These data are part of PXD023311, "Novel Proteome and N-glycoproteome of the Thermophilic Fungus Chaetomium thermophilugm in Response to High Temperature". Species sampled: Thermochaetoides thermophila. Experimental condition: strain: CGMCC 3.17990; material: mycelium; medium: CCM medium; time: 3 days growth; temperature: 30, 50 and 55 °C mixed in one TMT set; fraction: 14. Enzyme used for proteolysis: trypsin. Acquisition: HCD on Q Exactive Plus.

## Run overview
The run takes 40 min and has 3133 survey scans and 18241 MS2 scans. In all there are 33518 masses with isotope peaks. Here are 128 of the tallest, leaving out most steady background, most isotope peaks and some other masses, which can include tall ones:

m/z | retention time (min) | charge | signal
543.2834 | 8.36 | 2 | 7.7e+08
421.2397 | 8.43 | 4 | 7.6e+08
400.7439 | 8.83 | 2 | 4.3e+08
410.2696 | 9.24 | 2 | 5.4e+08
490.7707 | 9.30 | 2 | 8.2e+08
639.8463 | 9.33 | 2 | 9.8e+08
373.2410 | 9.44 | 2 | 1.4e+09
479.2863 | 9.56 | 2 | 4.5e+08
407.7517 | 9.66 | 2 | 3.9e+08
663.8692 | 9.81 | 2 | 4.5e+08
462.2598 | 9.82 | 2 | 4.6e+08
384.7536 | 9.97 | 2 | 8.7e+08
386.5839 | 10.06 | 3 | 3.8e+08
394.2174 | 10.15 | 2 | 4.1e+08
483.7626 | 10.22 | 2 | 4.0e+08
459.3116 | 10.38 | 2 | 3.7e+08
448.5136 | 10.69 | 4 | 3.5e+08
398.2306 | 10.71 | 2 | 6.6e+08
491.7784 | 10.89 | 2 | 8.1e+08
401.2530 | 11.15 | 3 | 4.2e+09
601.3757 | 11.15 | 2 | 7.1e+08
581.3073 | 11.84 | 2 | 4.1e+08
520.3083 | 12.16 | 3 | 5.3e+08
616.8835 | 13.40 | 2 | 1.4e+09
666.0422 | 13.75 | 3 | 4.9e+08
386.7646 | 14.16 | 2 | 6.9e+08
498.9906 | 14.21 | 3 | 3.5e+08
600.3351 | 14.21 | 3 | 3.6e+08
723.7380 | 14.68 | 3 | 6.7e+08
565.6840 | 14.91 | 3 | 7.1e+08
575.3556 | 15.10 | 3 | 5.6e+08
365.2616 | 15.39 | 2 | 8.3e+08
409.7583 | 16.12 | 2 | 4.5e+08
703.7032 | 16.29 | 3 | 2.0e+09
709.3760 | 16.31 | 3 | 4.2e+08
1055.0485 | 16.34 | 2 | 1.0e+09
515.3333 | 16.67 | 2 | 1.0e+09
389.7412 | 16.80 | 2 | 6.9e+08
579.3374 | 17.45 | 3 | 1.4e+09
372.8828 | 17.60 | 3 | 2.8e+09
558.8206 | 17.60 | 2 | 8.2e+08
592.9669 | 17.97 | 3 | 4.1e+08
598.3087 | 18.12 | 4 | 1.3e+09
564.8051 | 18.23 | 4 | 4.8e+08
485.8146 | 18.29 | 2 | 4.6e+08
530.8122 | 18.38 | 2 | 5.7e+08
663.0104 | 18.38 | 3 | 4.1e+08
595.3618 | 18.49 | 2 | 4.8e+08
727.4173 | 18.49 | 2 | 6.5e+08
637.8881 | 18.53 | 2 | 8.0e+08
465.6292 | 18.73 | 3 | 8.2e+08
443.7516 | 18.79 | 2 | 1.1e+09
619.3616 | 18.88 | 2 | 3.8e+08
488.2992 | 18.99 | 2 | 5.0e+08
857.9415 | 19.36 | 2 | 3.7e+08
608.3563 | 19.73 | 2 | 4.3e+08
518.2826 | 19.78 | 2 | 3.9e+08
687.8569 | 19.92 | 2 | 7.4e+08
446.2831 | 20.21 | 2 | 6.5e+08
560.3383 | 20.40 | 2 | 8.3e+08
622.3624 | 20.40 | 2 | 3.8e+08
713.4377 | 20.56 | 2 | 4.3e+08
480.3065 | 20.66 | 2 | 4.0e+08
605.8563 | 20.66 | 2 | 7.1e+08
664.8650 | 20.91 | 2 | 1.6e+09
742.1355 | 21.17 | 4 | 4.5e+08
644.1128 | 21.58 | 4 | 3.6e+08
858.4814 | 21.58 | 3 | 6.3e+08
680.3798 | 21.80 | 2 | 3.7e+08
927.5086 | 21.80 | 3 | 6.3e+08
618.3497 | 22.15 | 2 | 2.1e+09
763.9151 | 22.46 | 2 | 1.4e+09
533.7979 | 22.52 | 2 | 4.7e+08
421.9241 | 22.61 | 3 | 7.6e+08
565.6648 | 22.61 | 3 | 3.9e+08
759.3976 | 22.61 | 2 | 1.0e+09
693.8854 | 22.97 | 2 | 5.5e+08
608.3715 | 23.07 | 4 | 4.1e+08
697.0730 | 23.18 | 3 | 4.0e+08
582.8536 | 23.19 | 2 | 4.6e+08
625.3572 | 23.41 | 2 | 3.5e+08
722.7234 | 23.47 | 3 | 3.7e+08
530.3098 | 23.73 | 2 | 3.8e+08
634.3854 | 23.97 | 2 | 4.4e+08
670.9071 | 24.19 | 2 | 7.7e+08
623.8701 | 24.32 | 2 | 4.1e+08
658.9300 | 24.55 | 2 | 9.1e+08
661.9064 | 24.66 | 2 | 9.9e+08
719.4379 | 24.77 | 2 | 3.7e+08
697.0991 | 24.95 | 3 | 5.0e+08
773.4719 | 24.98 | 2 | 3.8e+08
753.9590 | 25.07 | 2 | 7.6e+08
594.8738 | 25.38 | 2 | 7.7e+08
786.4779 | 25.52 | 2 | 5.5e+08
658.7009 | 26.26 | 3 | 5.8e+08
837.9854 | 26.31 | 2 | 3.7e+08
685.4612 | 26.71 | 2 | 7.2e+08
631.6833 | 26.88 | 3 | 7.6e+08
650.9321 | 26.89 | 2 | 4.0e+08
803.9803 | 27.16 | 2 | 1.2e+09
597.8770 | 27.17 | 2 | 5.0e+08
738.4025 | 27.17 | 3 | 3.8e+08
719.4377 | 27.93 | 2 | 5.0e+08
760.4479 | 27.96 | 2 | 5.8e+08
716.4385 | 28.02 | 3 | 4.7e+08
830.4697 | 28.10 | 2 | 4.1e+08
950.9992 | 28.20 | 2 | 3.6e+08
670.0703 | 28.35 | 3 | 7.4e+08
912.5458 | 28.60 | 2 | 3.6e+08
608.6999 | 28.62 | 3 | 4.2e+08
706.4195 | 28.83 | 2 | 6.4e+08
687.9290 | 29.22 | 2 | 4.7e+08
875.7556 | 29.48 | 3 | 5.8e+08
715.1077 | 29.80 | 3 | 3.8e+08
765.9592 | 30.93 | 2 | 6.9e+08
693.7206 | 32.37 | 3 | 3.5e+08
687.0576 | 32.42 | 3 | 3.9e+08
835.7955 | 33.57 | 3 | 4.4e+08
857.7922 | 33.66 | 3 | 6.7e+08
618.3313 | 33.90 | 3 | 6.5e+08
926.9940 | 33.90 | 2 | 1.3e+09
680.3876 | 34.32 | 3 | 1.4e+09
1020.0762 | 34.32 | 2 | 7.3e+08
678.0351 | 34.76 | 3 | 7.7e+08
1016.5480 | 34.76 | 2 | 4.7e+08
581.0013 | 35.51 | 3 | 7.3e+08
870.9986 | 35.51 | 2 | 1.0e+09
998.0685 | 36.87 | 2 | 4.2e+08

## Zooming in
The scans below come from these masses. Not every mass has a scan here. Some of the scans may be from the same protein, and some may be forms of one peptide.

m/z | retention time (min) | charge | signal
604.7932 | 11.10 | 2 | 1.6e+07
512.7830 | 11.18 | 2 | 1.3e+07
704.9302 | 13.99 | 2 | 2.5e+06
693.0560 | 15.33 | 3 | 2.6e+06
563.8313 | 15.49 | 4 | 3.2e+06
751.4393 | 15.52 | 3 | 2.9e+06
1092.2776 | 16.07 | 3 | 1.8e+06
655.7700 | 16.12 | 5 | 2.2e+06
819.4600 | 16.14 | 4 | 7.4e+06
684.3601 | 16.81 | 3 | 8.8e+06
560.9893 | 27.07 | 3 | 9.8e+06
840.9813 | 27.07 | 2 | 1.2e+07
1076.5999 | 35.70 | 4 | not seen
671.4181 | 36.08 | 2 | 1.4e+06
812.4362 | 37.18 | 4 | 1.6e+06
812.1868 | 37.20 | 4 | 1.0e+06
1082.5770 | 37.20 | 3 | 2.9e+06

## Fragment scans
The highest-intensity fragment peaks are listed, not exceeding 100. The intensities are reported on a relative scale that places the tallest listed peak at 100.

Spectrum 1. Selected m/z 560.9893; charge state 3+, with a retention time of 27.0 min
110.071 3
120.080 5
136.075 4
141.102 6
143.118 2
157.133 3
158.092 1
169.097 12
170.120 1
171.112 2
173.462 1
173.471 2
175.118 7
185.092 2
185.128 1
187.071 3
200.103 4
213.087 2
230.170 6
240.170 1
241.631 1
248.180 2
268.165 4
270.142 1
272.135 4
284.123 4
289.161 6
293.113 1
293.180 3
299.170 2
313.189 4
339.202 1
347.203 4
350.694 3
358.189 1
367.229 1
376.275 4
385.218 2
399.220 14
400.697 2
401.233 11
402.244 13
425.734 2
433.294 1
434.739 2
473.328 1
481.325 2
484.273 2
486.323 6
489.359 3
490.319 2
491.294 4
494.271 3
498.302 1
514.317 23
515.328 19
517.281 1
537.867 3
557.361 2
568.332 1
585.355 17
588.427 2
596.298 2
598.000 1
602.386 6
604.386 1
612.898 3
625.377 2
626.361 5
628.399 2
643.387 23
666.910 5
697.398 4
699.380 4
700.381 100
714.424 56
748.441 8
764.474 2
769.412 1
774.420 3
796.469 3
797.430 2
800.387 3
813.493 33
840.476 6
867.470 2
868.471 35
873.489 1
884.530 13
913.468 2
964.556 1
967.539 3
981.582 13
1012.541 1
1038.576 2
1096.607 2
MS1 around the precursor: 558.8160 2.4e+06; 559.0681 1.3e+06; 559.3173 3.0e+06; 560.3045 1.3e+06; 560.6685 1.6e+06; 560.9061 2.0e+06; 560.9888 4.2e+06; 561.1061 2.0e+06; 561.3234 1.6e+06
Proposed peptides:
#1 [+229.1629]-GNLADPAVAQLLNR (prob. 0.99)
Protein: Histone acetyltransferase type B catalytic subunit (CTHT_0069790, G0SHF0, Chaetomium thermophilum)
Interpreted peaks: 700.381 = b5, 714.424 = y6, 868.471 = b7, 813.493 = y7, 514.317 = b3, 643.387 = y5, 515.328 = y4, 585.355 = b4, 884.530 = y8, 981.582 = y9, 402.244 = y3, 169.097 = int. PA, 401.233 = b2, 175.118 = y1, 289.161 = y2, 840.476 = a7, 230.170 = intact tag, 486.323 = a3, 141.102 = int. PA-CO, 626.361 = y5-NH3, 200.103 = int. AQ, 268.165 = int. PAV, 697.398 = y6-NH3, 272.135 = y2-NH3, 284.123 = int. ADP, 491.294 = y9^2+, 157.133 = int. LA-CO, 187.071 = int. AD, 967.539 = b8, 796.469 = y7-NH3, 1096.607 = y10, 797.430 = b6, 185.092 = int. DP-CO, 385.218 = y3-NH3, 1038.576 = b9, 299.170 = int. NLA, 557.361 = a4, 213.087 = int. DP, 171.112 = int. AV, 143.118 = int. AV-CO, 339.202 = int. PAVA, 498.302 = y4-NH3, 158.092 = y1-NH3, 964.556 = y9-NH3, 568.332 = b4-NH3, 185.128 = int. LA

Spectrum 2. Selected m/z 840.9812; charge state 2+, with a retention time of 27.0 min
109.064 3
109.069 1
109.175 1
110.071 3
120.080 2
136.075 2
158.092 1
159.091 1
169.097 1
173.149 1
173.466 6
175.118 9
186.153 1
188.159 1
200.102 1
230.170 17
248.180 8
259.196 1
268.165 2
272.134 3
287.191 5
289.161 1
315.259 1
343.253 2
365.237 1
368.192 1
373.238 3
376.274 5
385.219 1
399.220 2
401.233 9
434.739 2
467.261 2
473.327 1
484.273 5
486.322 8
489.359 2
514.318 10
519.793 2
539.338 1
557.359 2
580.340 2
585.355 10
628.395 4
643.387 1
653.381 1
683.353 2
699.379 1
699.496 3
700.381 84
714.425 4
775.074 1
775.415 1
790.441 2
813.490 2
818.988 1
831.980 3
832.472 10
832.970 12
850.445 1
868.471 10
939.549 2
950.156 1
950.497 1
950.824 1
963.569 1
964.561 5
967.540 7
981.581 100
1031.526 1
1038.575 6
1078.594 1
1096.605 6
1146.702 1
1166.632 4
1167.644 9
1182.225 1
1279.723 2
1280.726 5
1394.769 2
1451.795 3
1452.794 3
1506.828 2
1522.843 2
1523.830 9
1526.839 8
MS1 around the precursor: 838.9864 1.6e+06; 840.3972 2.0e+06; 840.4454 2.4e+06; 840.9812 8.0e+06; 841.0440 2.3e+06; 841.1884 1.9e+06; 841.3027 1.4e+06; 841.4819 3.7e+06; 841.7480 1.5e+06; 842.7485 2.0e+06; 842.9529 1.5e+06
The same neutral mass as scan 1, at another charge and at about the same time. Shared peaks include scan 1's b9, y1, y2, y5, y6, y7, y9 and y10.
Proposed peptides:
#1 [+229.1629]-GNLADPAVAQLLNR (prob. 0.99)
Protein: Histone acetyltransferase type B catalytic subunit (CTHT_0069790, G0SHF0, Chaetomium thermophilum)
Interpreted peaks: 981.581 = y9, 700.381 = b5, 230.170 = intact tag, 832.970 = p-NH3^2+ isotope, 585.355 = b4, 514.318 = b3, 868.471 = b7, 832.472 = p-NH3^2+, 401.233 = b2, 1167.644 = y11, 175.118 = y1, 486.322 = a3, 967.540 = b8, 1096.605 = y10, 1038.575 = b9, 964.561 = y9-NH3, 287.191 = b1, 1280.726 = y12, 1166.632 = b10, 714.425 = y6, 272.134 = y2-NH3, 831.980 = p-H2O^2+, 373.238 = a2, 1394.769 = y13, 683.353 = b5-NH3, 939.549 = a8, 557.359 = a4, 1279.723 = b11, 580.340 = int. PAVAQL, 813.490 = y7, 268.165 = int. PAV, 467.261 = int. PAVAQ, 158.092 = y1-NH3, 169.097 = int. PA, 200.102 = int. AQ, 259.196 = a1, 289.161 = y2, 643.387 = y5, 385.219 = y3-NH3, 1078.594 = y10-H2O

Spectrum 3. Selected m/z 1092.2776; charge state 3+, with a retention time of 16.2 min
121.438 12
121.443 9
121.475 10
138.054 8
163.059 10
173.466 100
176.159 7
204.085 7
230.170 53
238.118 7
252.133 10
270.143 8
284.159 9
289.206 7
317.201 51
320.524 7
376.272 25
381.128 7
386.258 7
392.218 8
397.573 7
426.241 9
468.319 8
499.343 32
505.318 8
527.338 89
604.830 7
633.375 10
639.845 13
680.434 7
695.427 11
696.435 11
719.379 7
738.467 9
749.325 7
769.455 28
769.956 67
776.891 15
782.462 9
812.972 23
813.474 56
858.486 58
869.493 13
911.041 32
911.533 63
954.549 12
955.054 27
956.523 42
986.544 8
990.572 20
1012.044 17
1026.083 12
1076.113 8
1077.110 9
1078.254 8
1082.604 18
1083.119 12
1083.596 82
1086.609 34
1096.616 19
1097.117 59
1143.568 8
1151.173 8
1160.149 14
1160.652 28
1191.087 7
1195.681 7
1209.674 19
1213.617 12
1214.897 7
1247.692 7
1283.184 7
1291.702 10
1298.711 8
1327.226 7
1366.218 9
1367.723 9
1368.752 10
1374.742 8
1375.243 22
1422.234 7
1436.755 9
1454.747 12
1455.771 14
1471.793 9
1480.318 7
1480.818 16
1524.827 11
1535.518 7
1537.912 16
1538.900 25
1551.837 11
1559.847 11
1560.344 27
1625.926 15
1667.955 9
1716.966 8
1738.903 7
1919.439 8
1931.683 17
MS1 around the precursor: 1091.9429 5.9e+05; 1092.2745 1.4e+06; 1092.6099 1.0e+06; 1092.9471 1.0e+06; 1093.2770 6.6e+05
Proposed peptides:
#1 [+229.1629]-SPIPASSSPATAASPVSPK[+229.1629]PQPQQEK[+229.1629] (prob. 0.99)
Protein: Meiotically up-regulated protein Msb1/Mug8 domain-containing protein (CTHT_0057410, G0SCJ0, Chaetomium thermophilum)
Interpreted peaks: 527.338 = b3, 1083.596 = y7, 858.486 = y5, 230.170 = intact tag, 317.201 = b1, 956.523 = b8, 1086.609 = p-NH3^3+, 911.041 = y12^2+, 499.343 = a3, 1160.652 = y18^2+ isotope, 769.455 = y9^2+, 376.272 = y1, 812.972 = y10^2+, 1375.243 = y23^2+ isotope, 1096.616 = b19^2+, 1537.912 = y9, 1160.149 = y18^2+, 869.493 = b7, 1454.747 = b14, 954.549 = y13^2+, 1551.837 = b15, 695.427 = b5, 633.375 = y3, 252.133 = int. PAT-H2O, 1436.755 = b14-H2O, 1367.723 = b13, 284.159 = int. SPV, 738.467 = int. PVSPK[+229.1629], 782.462 = b6, 1366.218 = y23-NH3^2+, 1076.113 = y16^2+, 986.544 = y6, 1374.742 = y23^2+, 505.318 = y2, 270.143 = int. PAT, 289.206 = a1, 386.258 = a2

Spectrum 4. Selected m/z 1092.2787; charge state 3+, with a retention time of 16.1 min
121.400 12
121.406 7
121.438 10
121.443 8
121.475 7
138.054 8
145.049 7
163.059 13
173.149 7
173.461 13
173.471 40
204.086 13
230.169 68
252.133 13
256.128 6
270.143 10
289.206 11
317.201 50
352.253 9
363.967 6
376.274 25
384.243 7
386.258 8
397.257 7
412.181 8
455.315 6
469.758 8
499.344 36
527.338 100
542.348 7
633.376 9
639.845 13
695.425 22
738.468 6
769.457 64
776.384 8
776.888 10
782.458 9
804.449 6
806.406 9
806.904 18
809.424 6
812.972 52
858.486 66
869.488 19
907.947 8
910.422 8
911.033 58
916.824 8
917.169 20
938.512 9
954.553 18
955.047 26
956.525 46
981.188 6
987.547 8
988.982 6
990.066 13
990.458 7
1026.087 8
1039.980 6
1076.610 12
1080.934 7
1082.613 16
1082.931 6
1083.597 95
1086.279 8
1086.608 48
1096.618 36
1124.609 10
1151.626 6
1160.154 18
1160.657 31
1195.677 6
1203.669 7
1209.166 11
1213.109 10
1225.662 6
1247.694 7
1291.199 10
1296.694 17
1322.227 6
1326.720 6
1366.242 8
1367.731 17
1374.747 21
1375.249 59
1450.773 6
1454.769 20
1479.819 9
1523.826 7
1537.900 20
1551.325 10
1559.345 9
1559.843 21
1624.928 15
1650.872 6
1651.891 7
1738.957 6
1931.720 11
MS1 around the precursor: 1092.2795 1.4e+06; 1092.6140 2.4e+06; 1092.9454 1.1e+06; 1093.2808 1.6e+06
Same precursor as scan 3 and at about the same time. Shared peaks include scan 3's y7, y9, y9^2+, y10^2+, y12^2+, y13^2+, y18^2+ and y23^2+.
Proposed peptides:
#1 [+229.1629]-SPIPASSSPATAASPVSPK[+229.1629]PQPQQEK[+229.1629] (prob. 0.99)
Protein: Meiotically up-regulated protein Msb1/Mug8 domain-containing protein (CTHT_0057410, G0SCJ0, Chaetomium thermophilum)
Interpreted peaks: 527.338 = b3, 1083.597 = y7, 230.169 = intact tag, 858.486 = y5, 769.457 = y9^2+, 1375.249 = y23^2+ isotope, 911.033 = y12^2+, 812.972 = y10^2+, 317.201 = b1, 1086.608 = p-NH3^3+, 956.525 = b8, 1096.618 = b19^2+, 499.344 = a3, 1160.657 = y18^2+ isotope, 955.047 = y13^2+ isotope, 376.274 = y1, 695.425 = b5, 1374.747 = y23^2+, 1454.769 = b14, 1537.900 = y9, 869.488 = b7, 954.553 = y13^2+, 1160.154 = y18^2+, 1367.731 = b13, 1296.694 = b12, 1624.928 = y10, 252.133 = int. PAT-H2O, 990.066 = y14^2+, 1209.166 = b21^2+, 289.206 = a1, 270.143 = int. PAT, 1124.609 = b10, 1479.819 = y25^2+, 633.376 = y3, 782.458 = b6, 938.512 = b8-H2O, 1086.279 = p-H2O^3+, 1366.242 = y23-NH3^2+, 386.258 = a2, 1203.669 = y19^2+, 542.348 = int. SPK[+229.1629], 738.468 = int. PVSPK[+229.1629], 1225.662 = b11, 256.128 = int. PAS, 804.449 = y10-NH3^2+, 1650.872 = b16, 455.315 = int. PK[+229.1629]

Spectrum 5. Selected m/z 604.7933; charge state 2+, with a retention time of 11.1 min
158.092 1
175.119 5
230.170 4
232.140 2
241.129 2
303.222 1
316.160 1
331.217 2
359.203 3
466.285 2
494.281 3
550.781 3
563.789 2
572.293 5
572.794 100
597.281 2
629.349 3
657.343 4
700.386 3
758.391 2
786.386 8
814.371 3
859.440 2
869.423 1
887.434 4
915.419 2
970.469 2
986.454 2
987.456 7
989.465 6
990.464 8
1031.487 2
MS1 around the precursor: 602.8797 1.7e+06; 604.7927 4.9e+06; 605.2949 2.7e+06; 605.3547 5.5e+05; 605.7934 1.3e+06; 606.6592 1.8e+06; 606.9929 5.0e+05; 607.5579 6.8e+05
Proposed peptides:
#1 [+229.1629]-TYYETM[+15.9949]R (prob. 0.99)
Protein: 4-hydroxyphenylpyruvate dioxygenase (CTHT_0002700, G0RZE7, Chaetomium thermophilum)
Interpreted peaks: 572.794 = p-CH4SO^2+, 786.386 = b4, 175.119 = y1, 887.434 = b5, 657.343 = b3, 230.170 = intact tag, 359.203 = y3-CH4SO, 814.371 = y6-CH4SO, 629.349 = a3, 494.281 = b2, 331.217 = b1, 859.440 = a5, 758.391 = a4, 970.469 = b6-CH4SO, 466.285 = a2, 158.092 = y1-NH3, 869.423 = b5-H2O, 303.222 = a1

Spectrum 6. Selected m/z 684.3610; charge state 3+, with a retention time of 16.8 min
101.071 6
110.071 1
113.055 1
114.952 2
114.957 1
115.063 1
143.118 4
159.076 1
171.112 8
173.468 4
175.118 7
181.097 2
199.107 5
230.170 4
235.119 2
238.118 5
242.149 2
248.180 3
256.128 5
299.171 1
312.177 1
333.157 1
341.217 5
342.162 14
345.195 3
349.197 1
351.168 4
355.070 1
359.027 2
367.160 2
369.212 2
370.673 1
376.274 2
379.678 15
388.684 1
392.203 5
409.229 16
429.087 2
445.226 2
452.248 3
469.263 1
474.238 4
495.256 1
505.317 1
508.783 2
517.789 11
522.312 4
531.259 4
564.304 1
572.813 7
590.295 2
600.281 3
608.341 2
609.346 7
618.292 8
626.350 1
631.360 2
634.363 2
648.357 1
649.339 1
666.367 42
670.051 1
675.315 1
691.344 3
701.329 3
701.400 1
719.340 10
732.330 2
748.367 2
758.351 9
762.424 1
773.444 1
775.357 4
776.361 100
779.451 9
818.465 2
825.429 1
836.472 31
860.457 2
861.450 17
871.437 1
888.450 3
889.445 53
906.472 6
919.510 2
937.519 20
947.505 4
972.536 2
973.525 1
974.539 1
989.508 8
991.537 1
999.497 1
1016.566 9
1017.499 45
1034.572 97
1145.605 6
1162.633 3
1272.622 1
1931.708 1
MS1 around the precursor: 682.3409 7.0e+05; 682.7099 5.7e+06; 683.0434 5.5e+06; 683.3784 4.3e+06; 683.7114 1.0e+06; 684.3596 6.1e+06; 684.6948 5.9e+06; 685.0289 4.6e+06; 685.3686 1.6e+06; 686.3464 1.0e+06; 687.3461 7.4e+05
Proposed peptides:
#1 [+229.1629]-DEGSTGLQPTGIGSLPHR (prob. 0.99)
Protein: Putative regulator of chromosome condensation protein (CTHT_0044600, G0S954, Chaetomium thermophilum)
Interpreted peaks: 776.361 = b6, 1034.572 = y10, 889.445 = b7, 1017.499 = b8, 666.367 = y6, 836.472 = y8, 937.519 = y9, 861.450 = a7, 409.229 = y3, 517.789 = y10^2+, 719.340 = b5, 779.451 = y7, 758.351 = b6-H2O, 1016.566 = y10-H2O, 989.508 = a8, 618.292 = b4, 171.112 = int. GL, 572.813 = y11-H2O^2+, 175.118 = y1, 609.346 = y5, 101.071 = imm. Q, 1145.605 = y11-NH3, 256.128 = int. PTG, 199.107 = int. PT, 392.203 = y3-NH3, 238.118 = int. PTG-H2O, 531.259 = b3, 143.118 = int. GL-CO, 230.170 = intact tag, 522.312 = y4, 474.238 = b2, 600.281 = b4-H2O, 1162.633 = y11, 701.329 = b5-H2O, 345.195 = b1, 691.344 = a5, 748.367 = a6, 369.212 = int. PTGI, 590.295 = a4, 242.149 = int. LQ, 818.465 = y8-H2O, 181.097 = int. PT-H2O, 235.119 = int. PH, 919.510 = y9-H2O, 508.783 = y10-H2O^2+, 649.339 = y6-NH3, 312.177 = y2, 1272.622 = b11, 469.263 = y9^2+, 999.497 = b8-H2O, 762.424 = y7-NH3, 159.076 = int. TG, 648.357 = y6-H2O, 871.437 = b7-H2O, 299.171 = int. GLQ, 110.071 = imm. H

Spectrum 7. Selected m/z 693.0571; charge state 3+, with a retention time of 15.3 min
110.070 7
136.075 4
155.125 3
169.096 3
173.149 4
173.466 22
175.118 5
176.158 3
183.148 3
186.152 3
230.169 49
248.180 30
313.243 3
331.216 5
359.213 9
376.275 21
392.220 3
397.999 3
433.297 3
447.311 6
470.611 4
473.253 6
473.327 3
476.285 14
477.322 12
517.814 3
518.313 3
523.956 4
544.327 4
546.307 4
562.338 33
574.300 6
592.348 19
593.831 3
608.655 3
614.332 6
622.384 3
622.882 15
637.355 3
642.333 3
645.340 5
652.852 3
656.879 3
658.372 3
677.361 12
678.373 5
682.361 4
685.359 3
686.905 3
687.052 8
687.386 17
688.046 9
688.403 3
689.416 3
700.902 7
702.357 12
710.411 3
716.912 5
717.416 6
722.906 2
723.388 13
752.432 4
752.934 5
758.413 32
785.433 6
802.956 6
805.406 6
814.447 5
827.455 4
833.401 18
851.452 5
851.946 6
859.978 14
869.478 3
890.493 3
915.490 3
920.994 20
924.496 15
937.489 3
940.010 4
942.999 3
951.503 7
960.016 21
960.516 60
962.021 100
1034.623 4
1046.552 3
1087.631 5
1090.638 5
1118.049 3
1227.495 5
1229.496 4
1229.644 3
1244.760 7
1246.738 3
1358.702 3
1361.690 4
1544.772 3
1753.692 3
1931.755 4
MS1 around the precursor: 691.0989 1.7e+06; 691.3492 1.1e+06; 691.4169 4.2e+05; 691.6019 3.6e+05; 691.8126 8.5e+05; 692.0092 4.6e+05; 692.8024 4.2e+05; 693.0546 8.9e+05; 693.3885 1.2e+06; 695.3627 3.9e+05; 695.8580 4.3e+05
Proposed peptides:
#1 [+229.1629]-ENTAGMPLK[+229.1629]N[+0.9840]GEK[+229.1629] (prob. 0.99)
Protein: RRM domain-containing protein (CTHT_0033900, G0S622, Chaetomium thermophilum)
Interpreted peaks: 230.169 = intact tag, 562.338 = y3, 758.413 = b10^2+, 376.275 = y1, 833.401 = b6, 687.386 = p-NH3^3+, 622.882 = y7^2+, 859.978 = y12^2+, 677.361 = y4, 702.357 = b5, 359.213 = b1, 687.052 = p-H2O^3+, 700.902 = b9^2+, 1244.760 = y7, 473.253 = b2, 851.946 = b12^2+ isotope, 717.416 = y9^2+ isotope, 802.956 = y11^2+, 574.300 = b3, 805.406 = a6, 716.912 = y9^2+, 752.934 = y10^2+ isotope, 331.216 = a1, 851.452 = b12^2+, 645.340 = b4, 752.432 = y10^2+, 1034.623 = y5, 546.307 = a3, 544.327 = y3-H2O, 688.403 = y8^2+, 518.313 = y5^2+ isotope, 517.814 = y5^2+

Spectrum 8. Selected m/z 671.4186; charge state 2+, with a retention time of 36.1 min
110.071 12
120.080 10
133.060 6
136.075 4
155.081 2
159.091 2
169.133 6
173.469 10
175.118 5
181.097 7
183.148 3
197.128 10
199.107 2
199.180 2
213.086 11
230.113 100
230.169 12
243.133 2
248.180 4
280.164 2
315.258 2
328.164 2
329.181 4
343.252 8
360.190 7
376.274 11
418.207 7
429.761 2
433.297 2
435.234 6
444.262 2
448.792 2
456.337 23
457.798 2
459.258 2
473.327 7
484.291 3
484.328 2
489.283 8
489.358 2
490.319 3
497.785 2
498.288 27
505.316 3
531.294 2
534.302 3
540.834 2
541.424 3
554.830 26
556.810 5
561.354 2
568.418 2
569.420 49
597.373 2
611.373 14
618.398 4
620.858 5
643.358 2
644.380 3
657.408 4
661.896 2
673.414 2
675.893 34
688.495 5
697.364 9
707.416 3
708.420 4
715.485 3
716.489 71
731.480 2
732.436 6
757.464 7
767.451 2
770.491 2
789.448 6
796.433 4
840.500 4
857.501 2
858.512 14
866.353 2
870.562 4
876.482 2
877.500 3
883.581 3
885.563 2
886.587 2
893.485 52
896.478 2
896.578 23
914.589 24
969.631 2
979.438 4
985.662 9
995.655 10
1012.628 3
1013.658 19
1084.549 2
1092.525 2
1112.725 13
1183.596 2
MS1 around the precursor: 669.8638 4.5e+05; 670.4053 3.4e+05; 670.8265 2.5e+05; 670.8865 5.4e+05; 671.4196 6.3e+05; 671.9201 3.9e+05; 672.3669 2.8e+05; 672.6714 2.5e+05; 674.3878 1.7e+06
Proposed peptides:
#1 [+229.1629]-ILIFPTVVPN (prob. 0.99)
Protein: Putative regulator of chromosome condensation protein (CTHT_0044600, G0S954, Chaetomium thermophilum)
Interpreted peaks: 230.113 = y2, 716.489 = b4, 569.420 = b3, 914.589 = b6, 896.578 = b6-H2O, 456.337 = b2, 1013.658 = b7, 1112.725 = b8, 230.169 = intact tag, 213.086 = y2-NH3, 120.080 = imm. F, 995.655 = b7-H2O, 197.128 = int. VP, 985.662 = a7, 343.252 = b1, 181.097 = int. PT-H2O, 169.133 = int. VP-CO, 133.060 = y1, 688.495 = a4, 329.181 = y3, 541.424 = a3, 315.258 = a1, 199.107 = int. PT, 459.258 = int. IFPT

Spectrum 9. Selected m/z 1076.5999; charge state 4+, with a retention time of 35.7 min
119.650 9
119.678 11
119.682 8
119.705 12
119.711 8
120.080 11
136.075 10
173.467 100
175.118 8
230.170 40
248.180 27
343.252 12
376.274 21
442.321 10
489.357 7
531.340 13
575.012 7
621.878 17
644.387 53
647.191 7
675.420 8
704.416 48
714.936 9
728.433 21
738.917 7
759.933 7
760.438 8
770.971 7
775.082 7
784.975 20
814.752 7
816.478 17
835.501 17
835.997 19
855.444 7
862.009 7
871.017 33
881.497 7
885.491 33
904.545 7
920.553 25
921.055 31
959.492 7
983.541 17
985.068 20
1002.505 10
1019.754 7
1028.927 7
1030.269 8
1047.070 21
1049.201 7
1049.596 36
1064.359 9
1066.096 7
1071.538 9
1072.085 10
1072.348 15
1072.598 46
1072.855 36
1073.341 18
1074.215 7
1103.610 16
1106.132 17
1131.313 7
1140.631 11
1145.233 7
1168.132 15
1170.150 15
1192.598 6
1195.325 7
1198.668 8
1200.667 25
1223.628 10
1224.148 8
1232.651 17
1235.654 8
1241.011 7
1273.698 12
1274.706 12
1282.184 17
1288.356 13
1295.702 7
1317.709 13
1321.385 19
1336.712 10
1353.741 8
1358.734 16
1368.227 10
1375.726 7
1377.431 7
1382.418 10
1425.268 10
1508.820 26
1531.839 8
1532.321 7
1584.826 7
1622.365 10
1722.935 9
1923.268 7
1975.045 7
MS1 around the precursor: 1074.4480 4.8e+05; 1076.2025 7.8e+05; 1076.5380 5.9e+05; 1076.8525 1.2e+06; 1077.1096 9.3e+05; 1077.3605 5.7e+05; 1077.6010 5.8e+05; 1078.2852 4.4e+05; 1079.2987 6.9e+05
Proposed peptides:
#1 [+229.1629]-IVFDK[+229.1629]PEPALTAVEELQGFELFEK[+229.1629]PMQVALAR (prob. 0.99)
Protein: RRM domain-containing protein (CTHT_0033900, G0S622, Chaetomium thermophilum)
Interpreted peaks: 644.387 = b7^2+, 704.416 = b4, 1072.598 = p-NH3^4+ isotope, 230.170 = intact tag, 1049.596 = b15^2+, 1072.855 = p-NH3^4+ 2nd isotope, 885.491 = y8, 871.017 = b12^2+, 921.055 = b13^2+ isotope, 1508.820 = y25^2+, 920.553 = b13^2+, 1200.667 = y28^3+, 1047.070 = y16^2+, 728.433 = b9^2+, 985.068 = b14^2+, 784.975 = b10^2+, 835.997 = b11^2+ isotope, 621.878 = y9^2+, 1232.651 = y19^2+, 1282.184 = y20^2+, 816.478 = y12^2+, 835.501 = b11^2+, 1106.132 = b16^2+, 1103.610 = y17^2+, 1072.348 = p-NH3^4+, 1168.132 = y18^2+, 1170.150 = b17^2+, 531.340 = b5^2+, 1317.709 = y21^2+, 343.252 = b1, 120.080 = imm. F, 1336.712 = b20^2+, 442.321 = b2, 1072.085 = p-H2O^4+, 1368.227 = y22^2+, 1224.148 = y19-NH3^2+, 175.118 = y1, 1198.668 = b18^2+, 760.438 = y11^2+ isotope, 759.933 = y11^2+, 862.009 = b12-H2O^2+

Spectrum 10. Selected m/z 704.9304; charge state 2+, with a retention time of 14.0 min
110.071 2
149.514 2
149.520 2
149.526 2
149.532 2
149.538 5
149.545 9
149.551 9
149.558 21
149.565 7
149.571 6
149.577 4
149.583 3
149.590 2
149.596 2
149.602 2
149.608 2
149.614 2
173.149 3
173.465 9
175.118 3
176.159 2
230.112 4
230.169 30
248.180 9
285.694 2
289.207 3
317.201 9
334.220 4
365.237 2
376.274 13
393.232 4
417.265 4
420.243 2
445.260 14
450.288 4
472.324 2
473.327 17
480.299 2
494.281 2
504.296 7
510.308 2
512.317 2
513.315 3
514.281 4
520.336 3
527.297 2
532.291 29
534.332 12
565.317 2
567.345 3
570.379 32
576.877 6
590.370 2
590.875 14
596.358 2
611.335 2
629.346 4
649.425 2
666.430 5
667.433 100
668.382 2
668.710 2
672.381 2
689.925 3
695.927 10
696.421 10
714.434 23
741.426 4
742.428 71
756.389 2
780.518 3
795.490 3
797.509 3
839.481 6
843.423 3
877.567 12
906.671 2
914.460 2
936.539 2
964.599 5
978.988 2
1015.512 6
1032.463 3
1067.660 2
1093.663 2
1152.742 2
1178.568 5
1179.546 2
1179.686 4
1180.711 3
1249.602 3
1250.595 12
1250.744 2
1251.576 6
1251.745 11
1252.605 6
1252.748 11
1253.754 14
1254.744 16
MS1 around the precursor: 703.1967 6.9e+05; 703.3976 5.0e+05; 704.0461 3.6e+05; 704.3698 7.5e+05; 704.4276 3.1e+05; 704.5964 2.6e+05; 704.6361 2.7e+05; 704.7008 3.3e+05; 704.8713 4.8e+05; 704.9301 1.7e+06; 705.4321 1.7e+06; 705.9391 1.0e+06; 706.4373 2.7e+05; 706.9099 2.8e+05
Proposed peptides:
#1 [+229.1629]-SQSPLPPPK[+229.1629] (prob. 0.99)
Protein: Meiotically up-regulated protein Msb1/Mug8 domain-containing protein (CTHT_0057410, G0SCJ0, Chaetomium thermophilum)
Interpreted peaks: 667.433 = y4, 742.428 = b5, 570.379 = y3, 230.169 = intact tag, 532.291 = b3, 714.434 = a5, 473.327 = y2, 445.260 = b2, 376.274 = y1, 877.567 = y6, 696.421 = p-NH3^2+, 695.927 = p-H2O^2+, 317.201 = b1, 504.296 = a3, 839.481 = b6, 964.599 = y7, 417.265 = a2, 334.220 = y4^2+, 514.281 = b3-H2O, 629.346 = b4, 780.518 = y5, 289.207 = a1, 611.335 = b4-H2O, 649.425 = y4-H2O, 936.539 = b7
Probably co-isolated: [+229.1629]-YTASC[+57.0215]GYK[+229.1629], 2+, precursor 704.37. Ions: 494.281 = b2, 565.317 = b3, 596.358 = y3, 756.389 = y4, 843.423 = y5, 914.460 = y6, 1015.512 = y7, 1032.463 = b7

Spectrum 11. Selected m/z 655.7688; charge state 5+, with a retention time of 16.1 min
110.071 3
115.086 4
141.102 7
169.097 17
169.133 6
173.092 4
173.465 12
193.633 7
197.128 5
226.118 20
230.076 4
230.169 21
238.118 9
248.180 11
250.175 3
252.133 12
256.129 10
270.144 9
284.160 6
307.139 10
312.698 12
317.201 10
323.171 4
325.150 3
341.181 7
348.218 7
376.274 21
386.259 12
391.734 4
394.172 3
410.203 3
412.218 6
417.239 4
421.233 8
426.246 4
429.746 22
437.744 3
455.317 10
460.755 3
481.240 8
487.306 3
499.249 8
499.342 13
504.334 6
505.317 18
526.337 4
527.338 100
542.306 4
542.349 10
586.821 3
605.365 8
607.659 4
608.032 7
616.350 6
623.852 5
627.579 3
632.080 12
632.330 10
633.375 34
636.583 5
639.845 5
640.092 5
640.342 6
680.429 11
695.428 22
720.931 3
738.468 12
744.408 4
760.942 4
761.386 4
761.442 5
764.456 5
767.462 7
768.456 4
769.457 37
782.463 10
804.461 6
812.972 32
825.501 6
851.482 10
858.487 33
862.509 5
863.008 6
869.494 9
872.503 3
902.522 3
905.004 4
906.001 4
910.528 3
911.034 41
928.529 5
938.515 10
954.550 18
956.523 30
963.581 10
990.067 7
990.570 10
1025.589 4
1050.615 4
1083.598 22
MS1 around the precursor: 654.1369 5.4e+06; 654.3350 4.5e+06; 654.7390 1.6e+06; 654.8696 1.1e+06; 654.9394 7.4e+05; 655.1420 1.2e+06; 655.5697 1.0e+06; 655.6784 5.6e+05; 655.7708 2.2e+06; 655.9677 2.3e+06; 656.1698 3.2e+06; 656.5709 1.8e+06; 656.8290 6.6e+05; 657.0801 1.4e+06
Same neutral mass as scan 3, at another charge and at about the same time. Shared peaks include that scan's y2, y3, y5, y7, y9^2+, y10^2+, y12^2+ and y13^2+.
Proposed peptides:
#1 [+229.1629]-SPIPASSSPATAASPVSPK[+229.1629]PQPQQEK[+229.1629] (prob. 0.99)
Protein: Meiotically up-regulated protein Msb1/Mug8 domain-containing protein (CTHT_0057410, G0SCJ0, Chaetomium thermophilum)
Interpreted peaks: 527.338 = b3, 911.034 = y12^2+, 769.457 = y9^2+, 633.375 = y3, 858.487 = y5, 812.972 = y10^2+, 956.523 = b8, 429.746 = y5^2+, 695.428 = b5, 1083.598 = y7, 230.169 = intact tag, 376.274 = y1, 226.118 = int. PQ, 954.550 = y13^2+, 505.317 = y2, 169.097 = int. PA, 499.342 = a3, 738.468 = int. PVSPK[+229.1629], 252.133 = int. PAT-H2O, 386.259 = a2, 680.429 = int. PK[+229.1629]PQ, 256.129 = int. PAS, 542.349 = int. SPK[+229.1629], 455.317 = int. PK[+229.1629], 317.201 = b1, 990.570 = y14^2+ isotope, 782.463 = b6, 851.482 = b7-H2O, 938.515 = b8-H2O, 270.144 = int. PAT, 869.494 = b7, 238.118 = int. PAS-H2O, 421.233 = y5-NH3^2+, 499.249 = int. PATAAS, 141.102 = int. PA-CO, 341.181 = int. PATA, 990.067 = y14^2+, 804.461 = y10-NH3^2+, 169.133 = int. PV-CO, 284.160 = int. SPV, 616.350 = y3-NH3, 412.218 = int. PATAA, 863.008 = y11^2+ isotope, 928.529 = a8, 764.456 = b6-H2O, 862.509 = y11^2+, 197.128 = int. PV, 761.442 = y4, 173.092 = int. AT, 744.408 = y4-NH3, 1025.589 = y15^2+, 323.171 = int. PQP, 760.942 = y9-NH3^2+, 542.306 = y7^2+, 902.522 = y12-NH3^2+, 487.306 = y2-H2O, 720.931 = y8^2+

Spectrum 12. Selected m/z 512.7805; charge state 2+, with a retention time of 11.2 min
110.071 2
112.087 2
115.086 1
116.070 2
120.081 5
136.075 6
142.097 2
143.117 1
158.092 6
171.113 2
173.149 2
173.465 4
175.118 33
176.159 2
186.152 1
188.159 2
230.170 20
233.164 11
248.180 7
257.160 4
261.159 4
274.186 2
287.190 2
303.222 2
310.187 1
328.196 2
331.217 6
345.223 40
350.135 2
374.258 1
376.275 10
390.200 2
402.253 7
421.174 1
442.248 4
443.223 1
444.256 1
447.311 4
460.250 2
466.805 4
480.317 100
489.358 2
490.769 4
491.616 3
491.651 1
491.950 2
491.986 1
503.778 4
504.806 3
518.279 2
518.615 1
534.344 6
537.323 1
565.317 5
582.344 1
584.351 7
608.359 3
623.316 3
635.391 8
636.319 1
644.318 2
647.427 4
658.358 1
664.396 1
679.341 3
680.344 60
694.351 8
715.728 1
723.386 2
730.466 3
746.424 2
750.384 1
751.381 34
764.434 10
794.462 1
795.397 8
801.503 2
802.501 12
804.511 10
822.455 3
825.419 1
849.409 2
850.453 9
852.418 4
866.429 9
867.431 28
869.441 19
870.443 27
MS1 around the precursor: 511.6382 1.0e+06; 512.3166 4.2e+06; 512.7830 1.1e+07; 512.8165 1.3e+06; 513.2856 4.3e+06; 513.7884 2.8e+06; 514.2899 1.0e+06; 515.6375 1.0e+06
Proposed peptides:
#1 [+229.1629]-TAYDAVR (prob. 0.90)
Protein: Histone acetyltransferase type B catalytic subunit (CTHT_0069790, G0SHF0, Chaetomium thermophilum)
Interpreted peaks: 680.344 = b4, 345.223 = y3, 751.381 = b5, 175.118 = y1, 230.170 = intact tag, 850.453 = b6, 694.351 = y6, 402.253 = b2, 331.217 = b1, 158.092 = y1-NH3, 136.075 = imm. Y, 565.317 = b3, 257.160 = y2-NH3, 503.778 = p-H2O^2+, 822.455 = a6, 623.316 = y5, 723.386 = a5, 303.222 = a1, 274.186 = y2, 328.196 = y3-NH3, 112.087 = imm. R-NH3, 460.250 = y4, 350.135 = int. AYD, 537.323 = a3, 374.258 = a2, 421.174 = int. AYDA, 443.223 = y4-NH3

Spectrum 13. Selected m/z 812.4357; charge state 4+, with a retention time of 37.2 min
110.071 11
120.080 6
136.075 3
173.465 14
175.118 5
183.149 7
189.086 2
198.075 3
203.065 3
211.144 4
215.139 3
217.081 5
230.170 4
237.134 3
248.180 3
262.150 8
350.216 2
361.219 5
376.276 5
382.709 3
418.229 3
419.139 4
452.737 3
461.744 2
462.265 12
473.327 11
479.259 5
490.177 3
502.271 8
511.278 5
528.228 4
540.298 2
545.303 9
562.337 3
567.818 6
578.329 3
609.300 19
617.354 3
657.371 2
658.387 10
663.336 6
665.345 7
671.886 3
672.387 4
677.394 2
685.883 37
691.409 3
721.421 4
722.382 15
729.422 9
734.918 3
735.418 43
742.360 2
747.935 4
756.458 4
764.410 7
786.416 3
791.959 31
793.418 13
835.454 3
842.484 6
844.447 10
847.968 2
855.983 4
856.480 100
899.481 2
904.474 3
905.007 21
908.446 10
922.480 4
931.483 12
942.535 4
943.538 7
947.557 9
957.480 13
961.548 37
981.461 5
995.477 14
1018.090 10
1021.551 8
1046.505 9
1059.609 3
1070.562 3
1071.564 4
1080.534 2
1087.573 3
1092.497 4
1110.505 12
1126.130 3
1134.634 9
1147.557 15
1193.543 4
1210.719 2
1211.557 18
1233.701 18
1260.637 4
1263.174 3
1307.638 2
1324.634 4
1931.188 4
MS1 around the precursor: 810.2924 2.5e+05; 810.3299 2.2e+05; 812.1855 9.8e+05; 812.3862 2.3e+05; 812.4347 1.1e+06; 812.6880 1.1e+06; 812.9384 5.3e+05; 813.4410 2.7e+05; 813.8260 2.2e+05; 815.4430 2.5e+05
Proposed peptides:
#1 [+229.1629]-TNYGVASVLVHVLEPIITDSDAIM[+15.9949]TVSR via the M+1 peak (prob. 0.99)
Protein: L-lactate dehydrogenase (CTHT_0055530, G0SC13, Chaetomium thermophilum)
Interpreted peaks: 856.480 = b14^2+, 735.418 = b12^2+, 961.548 = b16^2+, 685.883 = b11^2+, 791.959 = b13^2+, 905.007 = b15^2+, 609.300 = y5, 1233.701 = b10, 1211.557 = y11, 722.382 = y6, 1147.557 = y11-CH4SO, 995.477 = y9, 793.418 = y7, 931.483 = y9-CH4SO, 1110.505 = y10, 462.265 = y4, 110.071 = imm. H, 908.446 = y8, 844.447 = y8-CH4SO, 1018.090 = b17^2+, 658.387 = y6-CH4SO, 729.422 = y7-CH4SO, 1046.505 = y10-CH4SO, 545.303 = y5-CH4SO, 1134.634 = b9, 1021.551 = b8, 262.150 = y2, 183.149 = int. PI-CO, 665.345 = b4, 764.410 = b5, 361.219 = y3, 175.118 = y1, 479.259 = int. HVLE, 217.081 = int. TD, 1260.637 = y12-CH4SO, 230.170 = intact tag, 922.480 = b7, 419.139 = int. TDSD, 1193.543 = y11-H2O, 211.144 = int. PI, 1092.497 = y10-H2O, 1324.634 = y12, 835.454 = b6, 904.474 = b7-H2O, 237.134 = int. VH, 203.065 = int. DS, 136.075 = imm. Y, 215.139 = int. IT, 1059.609 = b18-H2O^2+, 1126.130 = b19^2+, 189.086 = int. TD-CO, 540.298 = int. PIITD, 847.968 = b14-NH3^2+, 350.216 = int. LVH

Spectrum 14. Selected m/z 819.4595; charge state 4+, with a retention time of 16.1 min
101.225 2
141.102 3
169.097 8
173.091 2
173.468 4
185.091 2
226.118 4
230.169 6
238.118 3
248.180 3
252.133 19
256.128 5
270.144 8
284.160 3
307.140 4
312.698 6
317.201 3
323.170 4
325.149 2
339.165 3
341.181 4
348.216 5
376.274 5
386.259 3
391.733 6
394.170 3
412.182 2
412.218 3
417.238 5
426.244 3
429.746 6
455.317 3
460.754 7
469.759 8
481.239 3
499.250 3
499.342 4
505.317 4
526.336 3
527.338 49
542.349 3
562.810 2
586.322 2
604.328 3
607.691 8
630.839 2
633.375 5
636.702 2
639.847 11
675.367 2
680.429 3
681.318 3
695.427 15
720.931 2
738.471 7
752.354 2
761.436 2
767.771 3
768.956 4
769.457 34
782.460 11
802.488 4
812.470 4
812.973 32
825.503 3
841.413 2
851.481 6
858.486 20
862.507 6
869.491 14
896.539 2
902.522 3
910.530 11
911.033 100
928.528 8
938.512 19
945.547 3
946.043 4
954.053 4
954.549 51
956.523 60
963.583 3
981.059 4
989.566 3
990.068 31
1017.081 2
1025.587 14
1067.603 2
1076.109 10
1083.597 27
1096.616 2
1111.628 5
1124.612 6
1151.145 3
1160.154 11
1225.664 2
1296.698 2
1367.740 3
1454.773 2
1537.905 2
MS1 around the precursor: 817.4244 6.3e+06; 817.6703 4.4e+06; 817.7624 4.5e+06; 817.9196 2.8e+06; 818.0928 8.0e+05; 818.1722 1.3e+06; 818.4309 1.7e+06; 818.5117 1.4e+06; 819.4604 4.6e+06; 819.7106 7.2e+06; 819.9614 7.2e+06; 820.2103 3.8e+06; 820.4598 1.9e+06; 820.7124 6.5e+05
Same neutral mass as scan 11, at another charge and at about the same time. The peaks in common include scan 11's y8^2+, y9^2+, y10^2+, y11^2+, y12^2+, y13^2+, y14^2+ and y15^2+.
Proposed peptides:
#1 [+229.1629]-SPIPASSSPATAASPVSPK[+229.1629]PQPQQEK[+229.1629] (prob. 0.99)
Protein: Meiotically up-regulated protein Msb1/Mug8 domain-containing protein (CTHT_0057410, G0SCJ0, Chaetomium thermophilum)
Interpreted peaks: 911.033 = y12^2+, 956.523 = b8, 954.549 = y13^2+, 527.338 = b3, 769.457 = y9^2+, 812.973 = y10^2+, 990.068 = y14^2+, 1083.597 = y7, 858.486 = y5, 252.133 = int. PAT-H2O, 938.512 = b8-H2O, 695.427 = b5, 1025.587 = y15^2+, 869.491 = b7, 1160.154 = y18^2+, 782.460 = b6, 1076.109 = y16^2+, 607.691 = y12^3+, 169.097 = int. PA, 270.144 = int. PAT, 928.528 = a8, 738.471 = int. PVSPK[+229.1629], 230.169 = intact tag, 862.507 = y11^2+, 851.481 = b7-H2O, 429.746 = y5^2+, 1124.612 = b10, 633.375 = y3, 376.274 = y1, 1111.628 = y17^2+, 256.128 = int. PAS, 499.342 = a3, 981.059 = y14-H2O^2+, 341.181 = int. PATA, 226.118 = int. PQ, 505.317 = y2, 946.043 = y13-NH3^2+, 323.170 = int. PQP, 284.160 = int. SPV, 317.201 = b1, 1151.145 = y18-H2O^2+, 499.250 = int. PATAAS, 412.218 = int. PATAA, 902.522 = y12-NH3^2+, 1367.740 = b13, 680.429 = int. PK[+229.1629]PQ, 141.102 = int. PA-CO, 542.349 = int. SPK[+229.1629], 455.317 = int. PK[+229.1629], 238.118 = int. PAS-H2O, 386.259 = a2, 945.547 = y13-H2O^2+, 1537.905 = y9, 720.931 = y8^2+, 1067.603 = y16-NH3^2+, 761.436 = y4, 1017.081 = y15-NH3^2+, 1096.616 = b19^2+, 1225.664 = b11, 173.091 = int. AT, 1454.773 = b14, 1296.698 = b12, 636.702 = y13^3+, 185.091 = int. SP

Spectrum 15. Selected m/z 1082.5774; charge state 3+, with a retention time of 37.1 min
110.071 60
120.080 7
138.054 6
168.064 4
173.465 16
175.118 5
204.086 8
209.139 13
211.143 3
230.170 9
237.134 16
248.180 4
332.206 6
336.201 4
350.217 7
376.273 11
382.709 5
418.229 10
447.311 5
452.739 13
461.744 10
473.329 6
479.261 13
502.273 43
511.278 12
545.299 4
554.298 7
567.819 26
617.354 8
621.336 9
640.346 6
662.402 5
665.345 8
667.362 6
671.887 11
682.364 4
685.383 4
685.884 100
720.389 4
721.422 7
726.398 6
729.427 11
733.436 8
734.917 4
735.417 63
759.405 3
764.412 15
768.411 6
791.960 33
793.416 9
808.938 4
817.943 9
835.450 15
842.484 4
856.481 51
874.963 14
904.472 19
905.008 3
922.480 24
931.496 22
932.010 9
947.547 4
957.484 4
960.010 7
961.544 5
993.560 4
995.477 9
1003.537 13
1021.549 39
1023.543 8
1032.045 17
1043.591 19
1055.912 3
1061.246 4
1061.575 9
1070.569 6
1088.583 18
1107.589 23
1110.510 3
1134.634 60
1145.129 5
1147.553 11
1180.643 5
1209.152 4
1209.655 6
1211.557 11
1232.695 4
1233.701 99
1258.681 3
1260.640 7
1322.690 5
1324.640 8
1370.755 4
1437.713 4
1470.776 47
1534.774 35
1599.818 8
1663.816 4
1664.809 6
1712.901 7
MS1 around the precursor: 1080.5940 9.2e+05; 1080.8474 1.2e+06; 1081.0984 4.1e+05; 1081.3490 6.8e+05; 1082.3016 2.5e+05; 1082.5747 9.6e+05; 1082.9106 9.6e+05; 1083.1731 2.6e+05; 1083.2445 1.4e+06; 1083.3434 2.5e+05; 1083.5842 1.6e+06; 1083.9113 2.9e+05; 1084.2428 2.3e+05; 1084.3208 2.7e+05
Proposed peptides:
#1 [+229.1629]-TNYGVASVLVHVLEPIITDSDAIM[+15.9949]TVSR (prob. 0.98)
Protein: L-lactate dehydrogenase (CTHT_0055530, G0SC13, Chaetomium thermophilum)
Interpreted peaks: 685.884 = b11^2+, 1233.701 = b10, 735.417 = b12^2+, 1134.634 = b9, 110.071 = imm. H, 856.481 = b14^2+, 1470.776 = y14-CH4SO, 1021.549 = b8, 1534.774 = y14, 791.960 = b13^2+, 922.480 = b7, 904.472 = b7-H2O, 237.134 = int. VH, 764.412 = b5, 835.450 = b6, 1003.537 = b8-H2O, 209.139 = int. VH-CO, 479.261 = int. HVLE, 1211.557 = y11, 1147.553 = y11-CH4SO, 729.427 = y7-CH4SO, 995.477 = y9, 230.170 = intact tag, 793.416 = y7, 1061.575 = p-CH4SO^3+ isotope, 1324.640 = y12, 1599.818 = y15-CH4SO, 665.345 = b4, 1712.901 = y16-CH4SO, 350.217 = int. LVH, 1260.640 = y12-CH4SO, 1664.809 = y15 isotope, 961.544 = b16^2+, 175.118 = y1, 336.201 = int. VHV, 1370.755 = b11, 545.299 = y5-CH4SO, 1061.246 = p-CH4SO^3+, 1437.713 = y13, 993.560 = a8, 1663.816 = y15, 211.143 = int. PI, 905.008 = b15^2+, 1110.510 = y10

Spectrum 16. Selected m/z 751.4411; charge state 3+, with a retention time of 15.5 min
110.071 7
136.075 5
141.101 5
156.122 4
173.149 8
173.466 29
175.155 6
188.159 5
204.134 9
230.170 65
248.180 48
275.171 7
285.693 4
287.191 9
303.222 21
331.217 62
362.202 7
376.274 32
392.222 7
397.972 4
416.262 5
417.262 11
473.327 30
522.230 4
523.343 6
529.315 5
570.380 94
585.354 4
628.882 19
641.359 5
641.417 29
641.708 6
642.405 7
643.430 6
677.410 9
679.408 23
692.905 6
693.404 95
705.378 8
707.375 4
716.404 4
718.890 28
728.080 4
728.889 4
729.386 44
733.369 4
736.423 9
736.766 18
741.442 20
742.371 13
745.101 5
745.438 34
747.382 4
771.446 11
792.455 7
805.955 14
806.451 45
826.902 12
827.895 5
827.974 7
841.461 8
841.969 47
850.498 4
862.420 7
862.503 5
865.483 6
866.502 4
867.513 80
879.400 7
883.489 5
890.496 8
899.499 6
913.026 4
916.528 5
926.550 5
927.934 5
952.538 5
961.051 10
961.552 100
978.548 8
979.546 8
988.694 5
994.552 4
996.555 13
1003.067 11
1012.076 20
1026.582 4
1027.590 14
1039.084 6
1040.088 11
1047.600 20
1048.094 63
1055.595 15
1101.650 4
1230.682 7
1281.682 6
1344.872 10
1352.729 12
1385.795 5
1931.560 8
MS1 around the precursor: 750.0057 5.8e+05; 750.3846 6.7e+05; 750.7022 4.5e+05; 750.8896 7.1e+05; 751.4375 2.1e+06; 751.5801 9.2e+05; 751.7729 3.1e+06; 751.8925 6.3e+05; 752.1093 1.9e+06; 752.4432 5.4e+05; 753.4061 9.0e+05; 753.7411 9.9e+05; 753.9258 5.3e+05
Proposed peptides:
#1 [+229.1629]-TPTLEQK[+229.1629]EPEAPPK[+229.1629] (prob. 0.99)
Protein: Meiotically up-regulated protein Msb1/Mug8 domain-containing protein (CTHT_0057410, G0SCJ0, Chaetomium thermophilum)
Interpreted peaks: 961.552 = y13^2+, 693.404 = b8^2+, 570.380 = y3, 867.513 = y6, 230.170 = intact tag, 331.217 = b1, 841.969 = b11^2+, 806.451 = b10^2+, 745.438 = p-H2O^3+, 376.274 = y1, 473.327 = y2, 641.417 = y4, 303.222 = a1, 741.442 = y9^2+, 628.882 = b7^2+, 805.955 = y10^2+, 996.555 = y7, 771.446 = b5, 677.410 = y8^2+, 890.496 = b12^2+, 979.546 = y7-H2O isotope, 978.548 = y7-H2O, 642.405 = b4, 899.499 = b6, 1385.795 = b8, 862.503 = y11^2+, 952.538 = y13-H2O^2+, 926.550 = int. PTLEQK[+229.1629], 529.315 = b3, 913.026 = y12^2+, 285.693 = y3^2+

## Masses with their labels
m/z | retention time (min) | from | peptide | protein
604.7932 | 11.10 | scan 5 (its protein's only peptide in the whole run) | [+229.1629]-TYYETM[+15.9949]R | 4-hydroxyphenylpyruvate dioxygenase (G0RZE7) (rests on one peptide)
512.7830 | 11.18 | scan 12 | [+229.1629]-TAYDAVR | Histone acetyltransferase type B catalytic subunit (G0SHF0)
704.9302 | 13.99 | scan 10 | [+229.1629]-SQSPLPPPK[+229.1629] | Meiotically up-regulated protein Msb1/Mug8 domain-containing protein (G0SCJ0)
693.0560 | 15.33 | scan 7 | [+229.1629]-ENTAGMPLK[+229.1629]N[+0.9840]GEK[+229.1629] | RRM domain-containing protein (G0S622)
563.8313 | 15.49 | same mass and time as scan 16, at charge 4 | [+229.1629]-TPTLEQK[+229.1629]EPEAPPK[+229.1629] | Meiotically up-regulated protein Msb1/Mug8 domain-containing protein (G0SCJ0)
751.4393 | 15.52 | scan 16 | [+229.1629]-TPTLEQK[+229.1629]EPEAPPK[+229.1629] | Meiotically up-regulated protein Msb1/Mug8 domain-containing protein (G0SCJ0)
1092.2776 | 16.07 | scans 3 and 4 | [+229.1629]-SPIPASSSPATAASPVSPK[+229.1629]PQPQQEK[+229.1629] | Meiotically up-regulated protein Msb1/Mug8 domain-containing protein (G0SCJ0)
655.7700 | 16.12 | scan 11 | [+229.1629]-SPIPASSSPATAASPVSPK[+229.1629]PQPQQEK[+229.1629] | Meiotically up-regulated protein Msb1/Mug8 domain-containing protein (G0SCJ0)
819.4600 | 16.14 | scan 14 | [+229.1629]-SPIPASSSPATAASPVSPK[+229.1629]PQPQQEK[+229.1629] | Meiotically up-regulated protein Msb1/Mug8 domain-containing protein (G0SCJ0)
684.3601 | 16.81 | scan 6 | [+229.1629]-DEGSTGLQPTGIGSLPHR | Putative regulator of chromosome condensation protein (G0S954)
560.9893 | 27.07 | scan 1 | [+229.1629]-GNLADPAVAQLLNR | Histone acetyltransferase type B catalytic subunit (G0SHF0)
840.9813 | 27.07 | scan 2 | [+229.1629]-GNLADPAVAQLLNR | Histone acetyltransferase type B catalytic subunit (G0SHF0)
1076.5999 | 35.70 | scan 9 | [+229.1629]-IVFDK[+229.1629]PEPALTAVEELQGFELFEK[+229.1629]PMQVALAR | RRM domain-containing protein (G0S622)
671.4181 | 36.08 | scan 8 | [+229.1629]-ILIFPTVVPN | Putative regulator of chromosome condensation protein (G0S954)
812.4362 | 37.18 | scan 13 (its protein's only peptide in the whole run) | [+229.1629]-TNYGVASVLVHVLEPIITDSDAIM[+15.9949]TVSR via the M+1 peak | L-lactate dehydrogenase (G0SC13) (rests on one peptide)
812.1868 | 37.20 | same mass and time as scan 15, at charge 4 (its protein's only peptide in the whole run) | [+229.1629]-TNYGVASVLVHVLEPIITDSDAIM[+15.9949]TVSR | L-lactate dehydrogenase (G0SC13) (rests on one peptide)
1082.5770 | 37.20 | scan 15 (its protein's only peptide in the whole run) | [+229.1629]-TNYGVASVLVHVLEPIITDSDAIM[+15.9949]TVSR | L-lactate dehydrogenase (G0SC13) (rests on one peptide)

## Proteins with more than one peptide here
- Scans 1, 2 and 12: 2 peptides of Histone acetyltransferase type B catalytic subunit (CTHT_0069790, G0SHF0, Chaetomium thermophilum). These scans cover residues 140-153 and 336-342 of its 509 residues.
- Scans 3, 4, 10, 11, 14 and 16: 3 peptides of Meiotically up-regulated protein Msb1/Mug8 domain-containing protein (CTHT_0057410, G0SCJ0, Chaetomium thermophilum). These scans cover residues 700-713, 810-818 and 934-959 of its 1063 residues.
- Scans 6 and 8: 2 peptides of Putative regulator of chromosome condensation protein (CTHT_0044600, G0S954, Chaetomium thermophilum). These scans cover residues 404-421 and 533-542 of its 623 residues.
- Scans 7 and 9: 2 peptides of RRM domain-containing protein (CTHT_0033900, G0S622, Chaetomium thermophilum). These scans cover residues 59-90 and 229-241 of its 250 residues.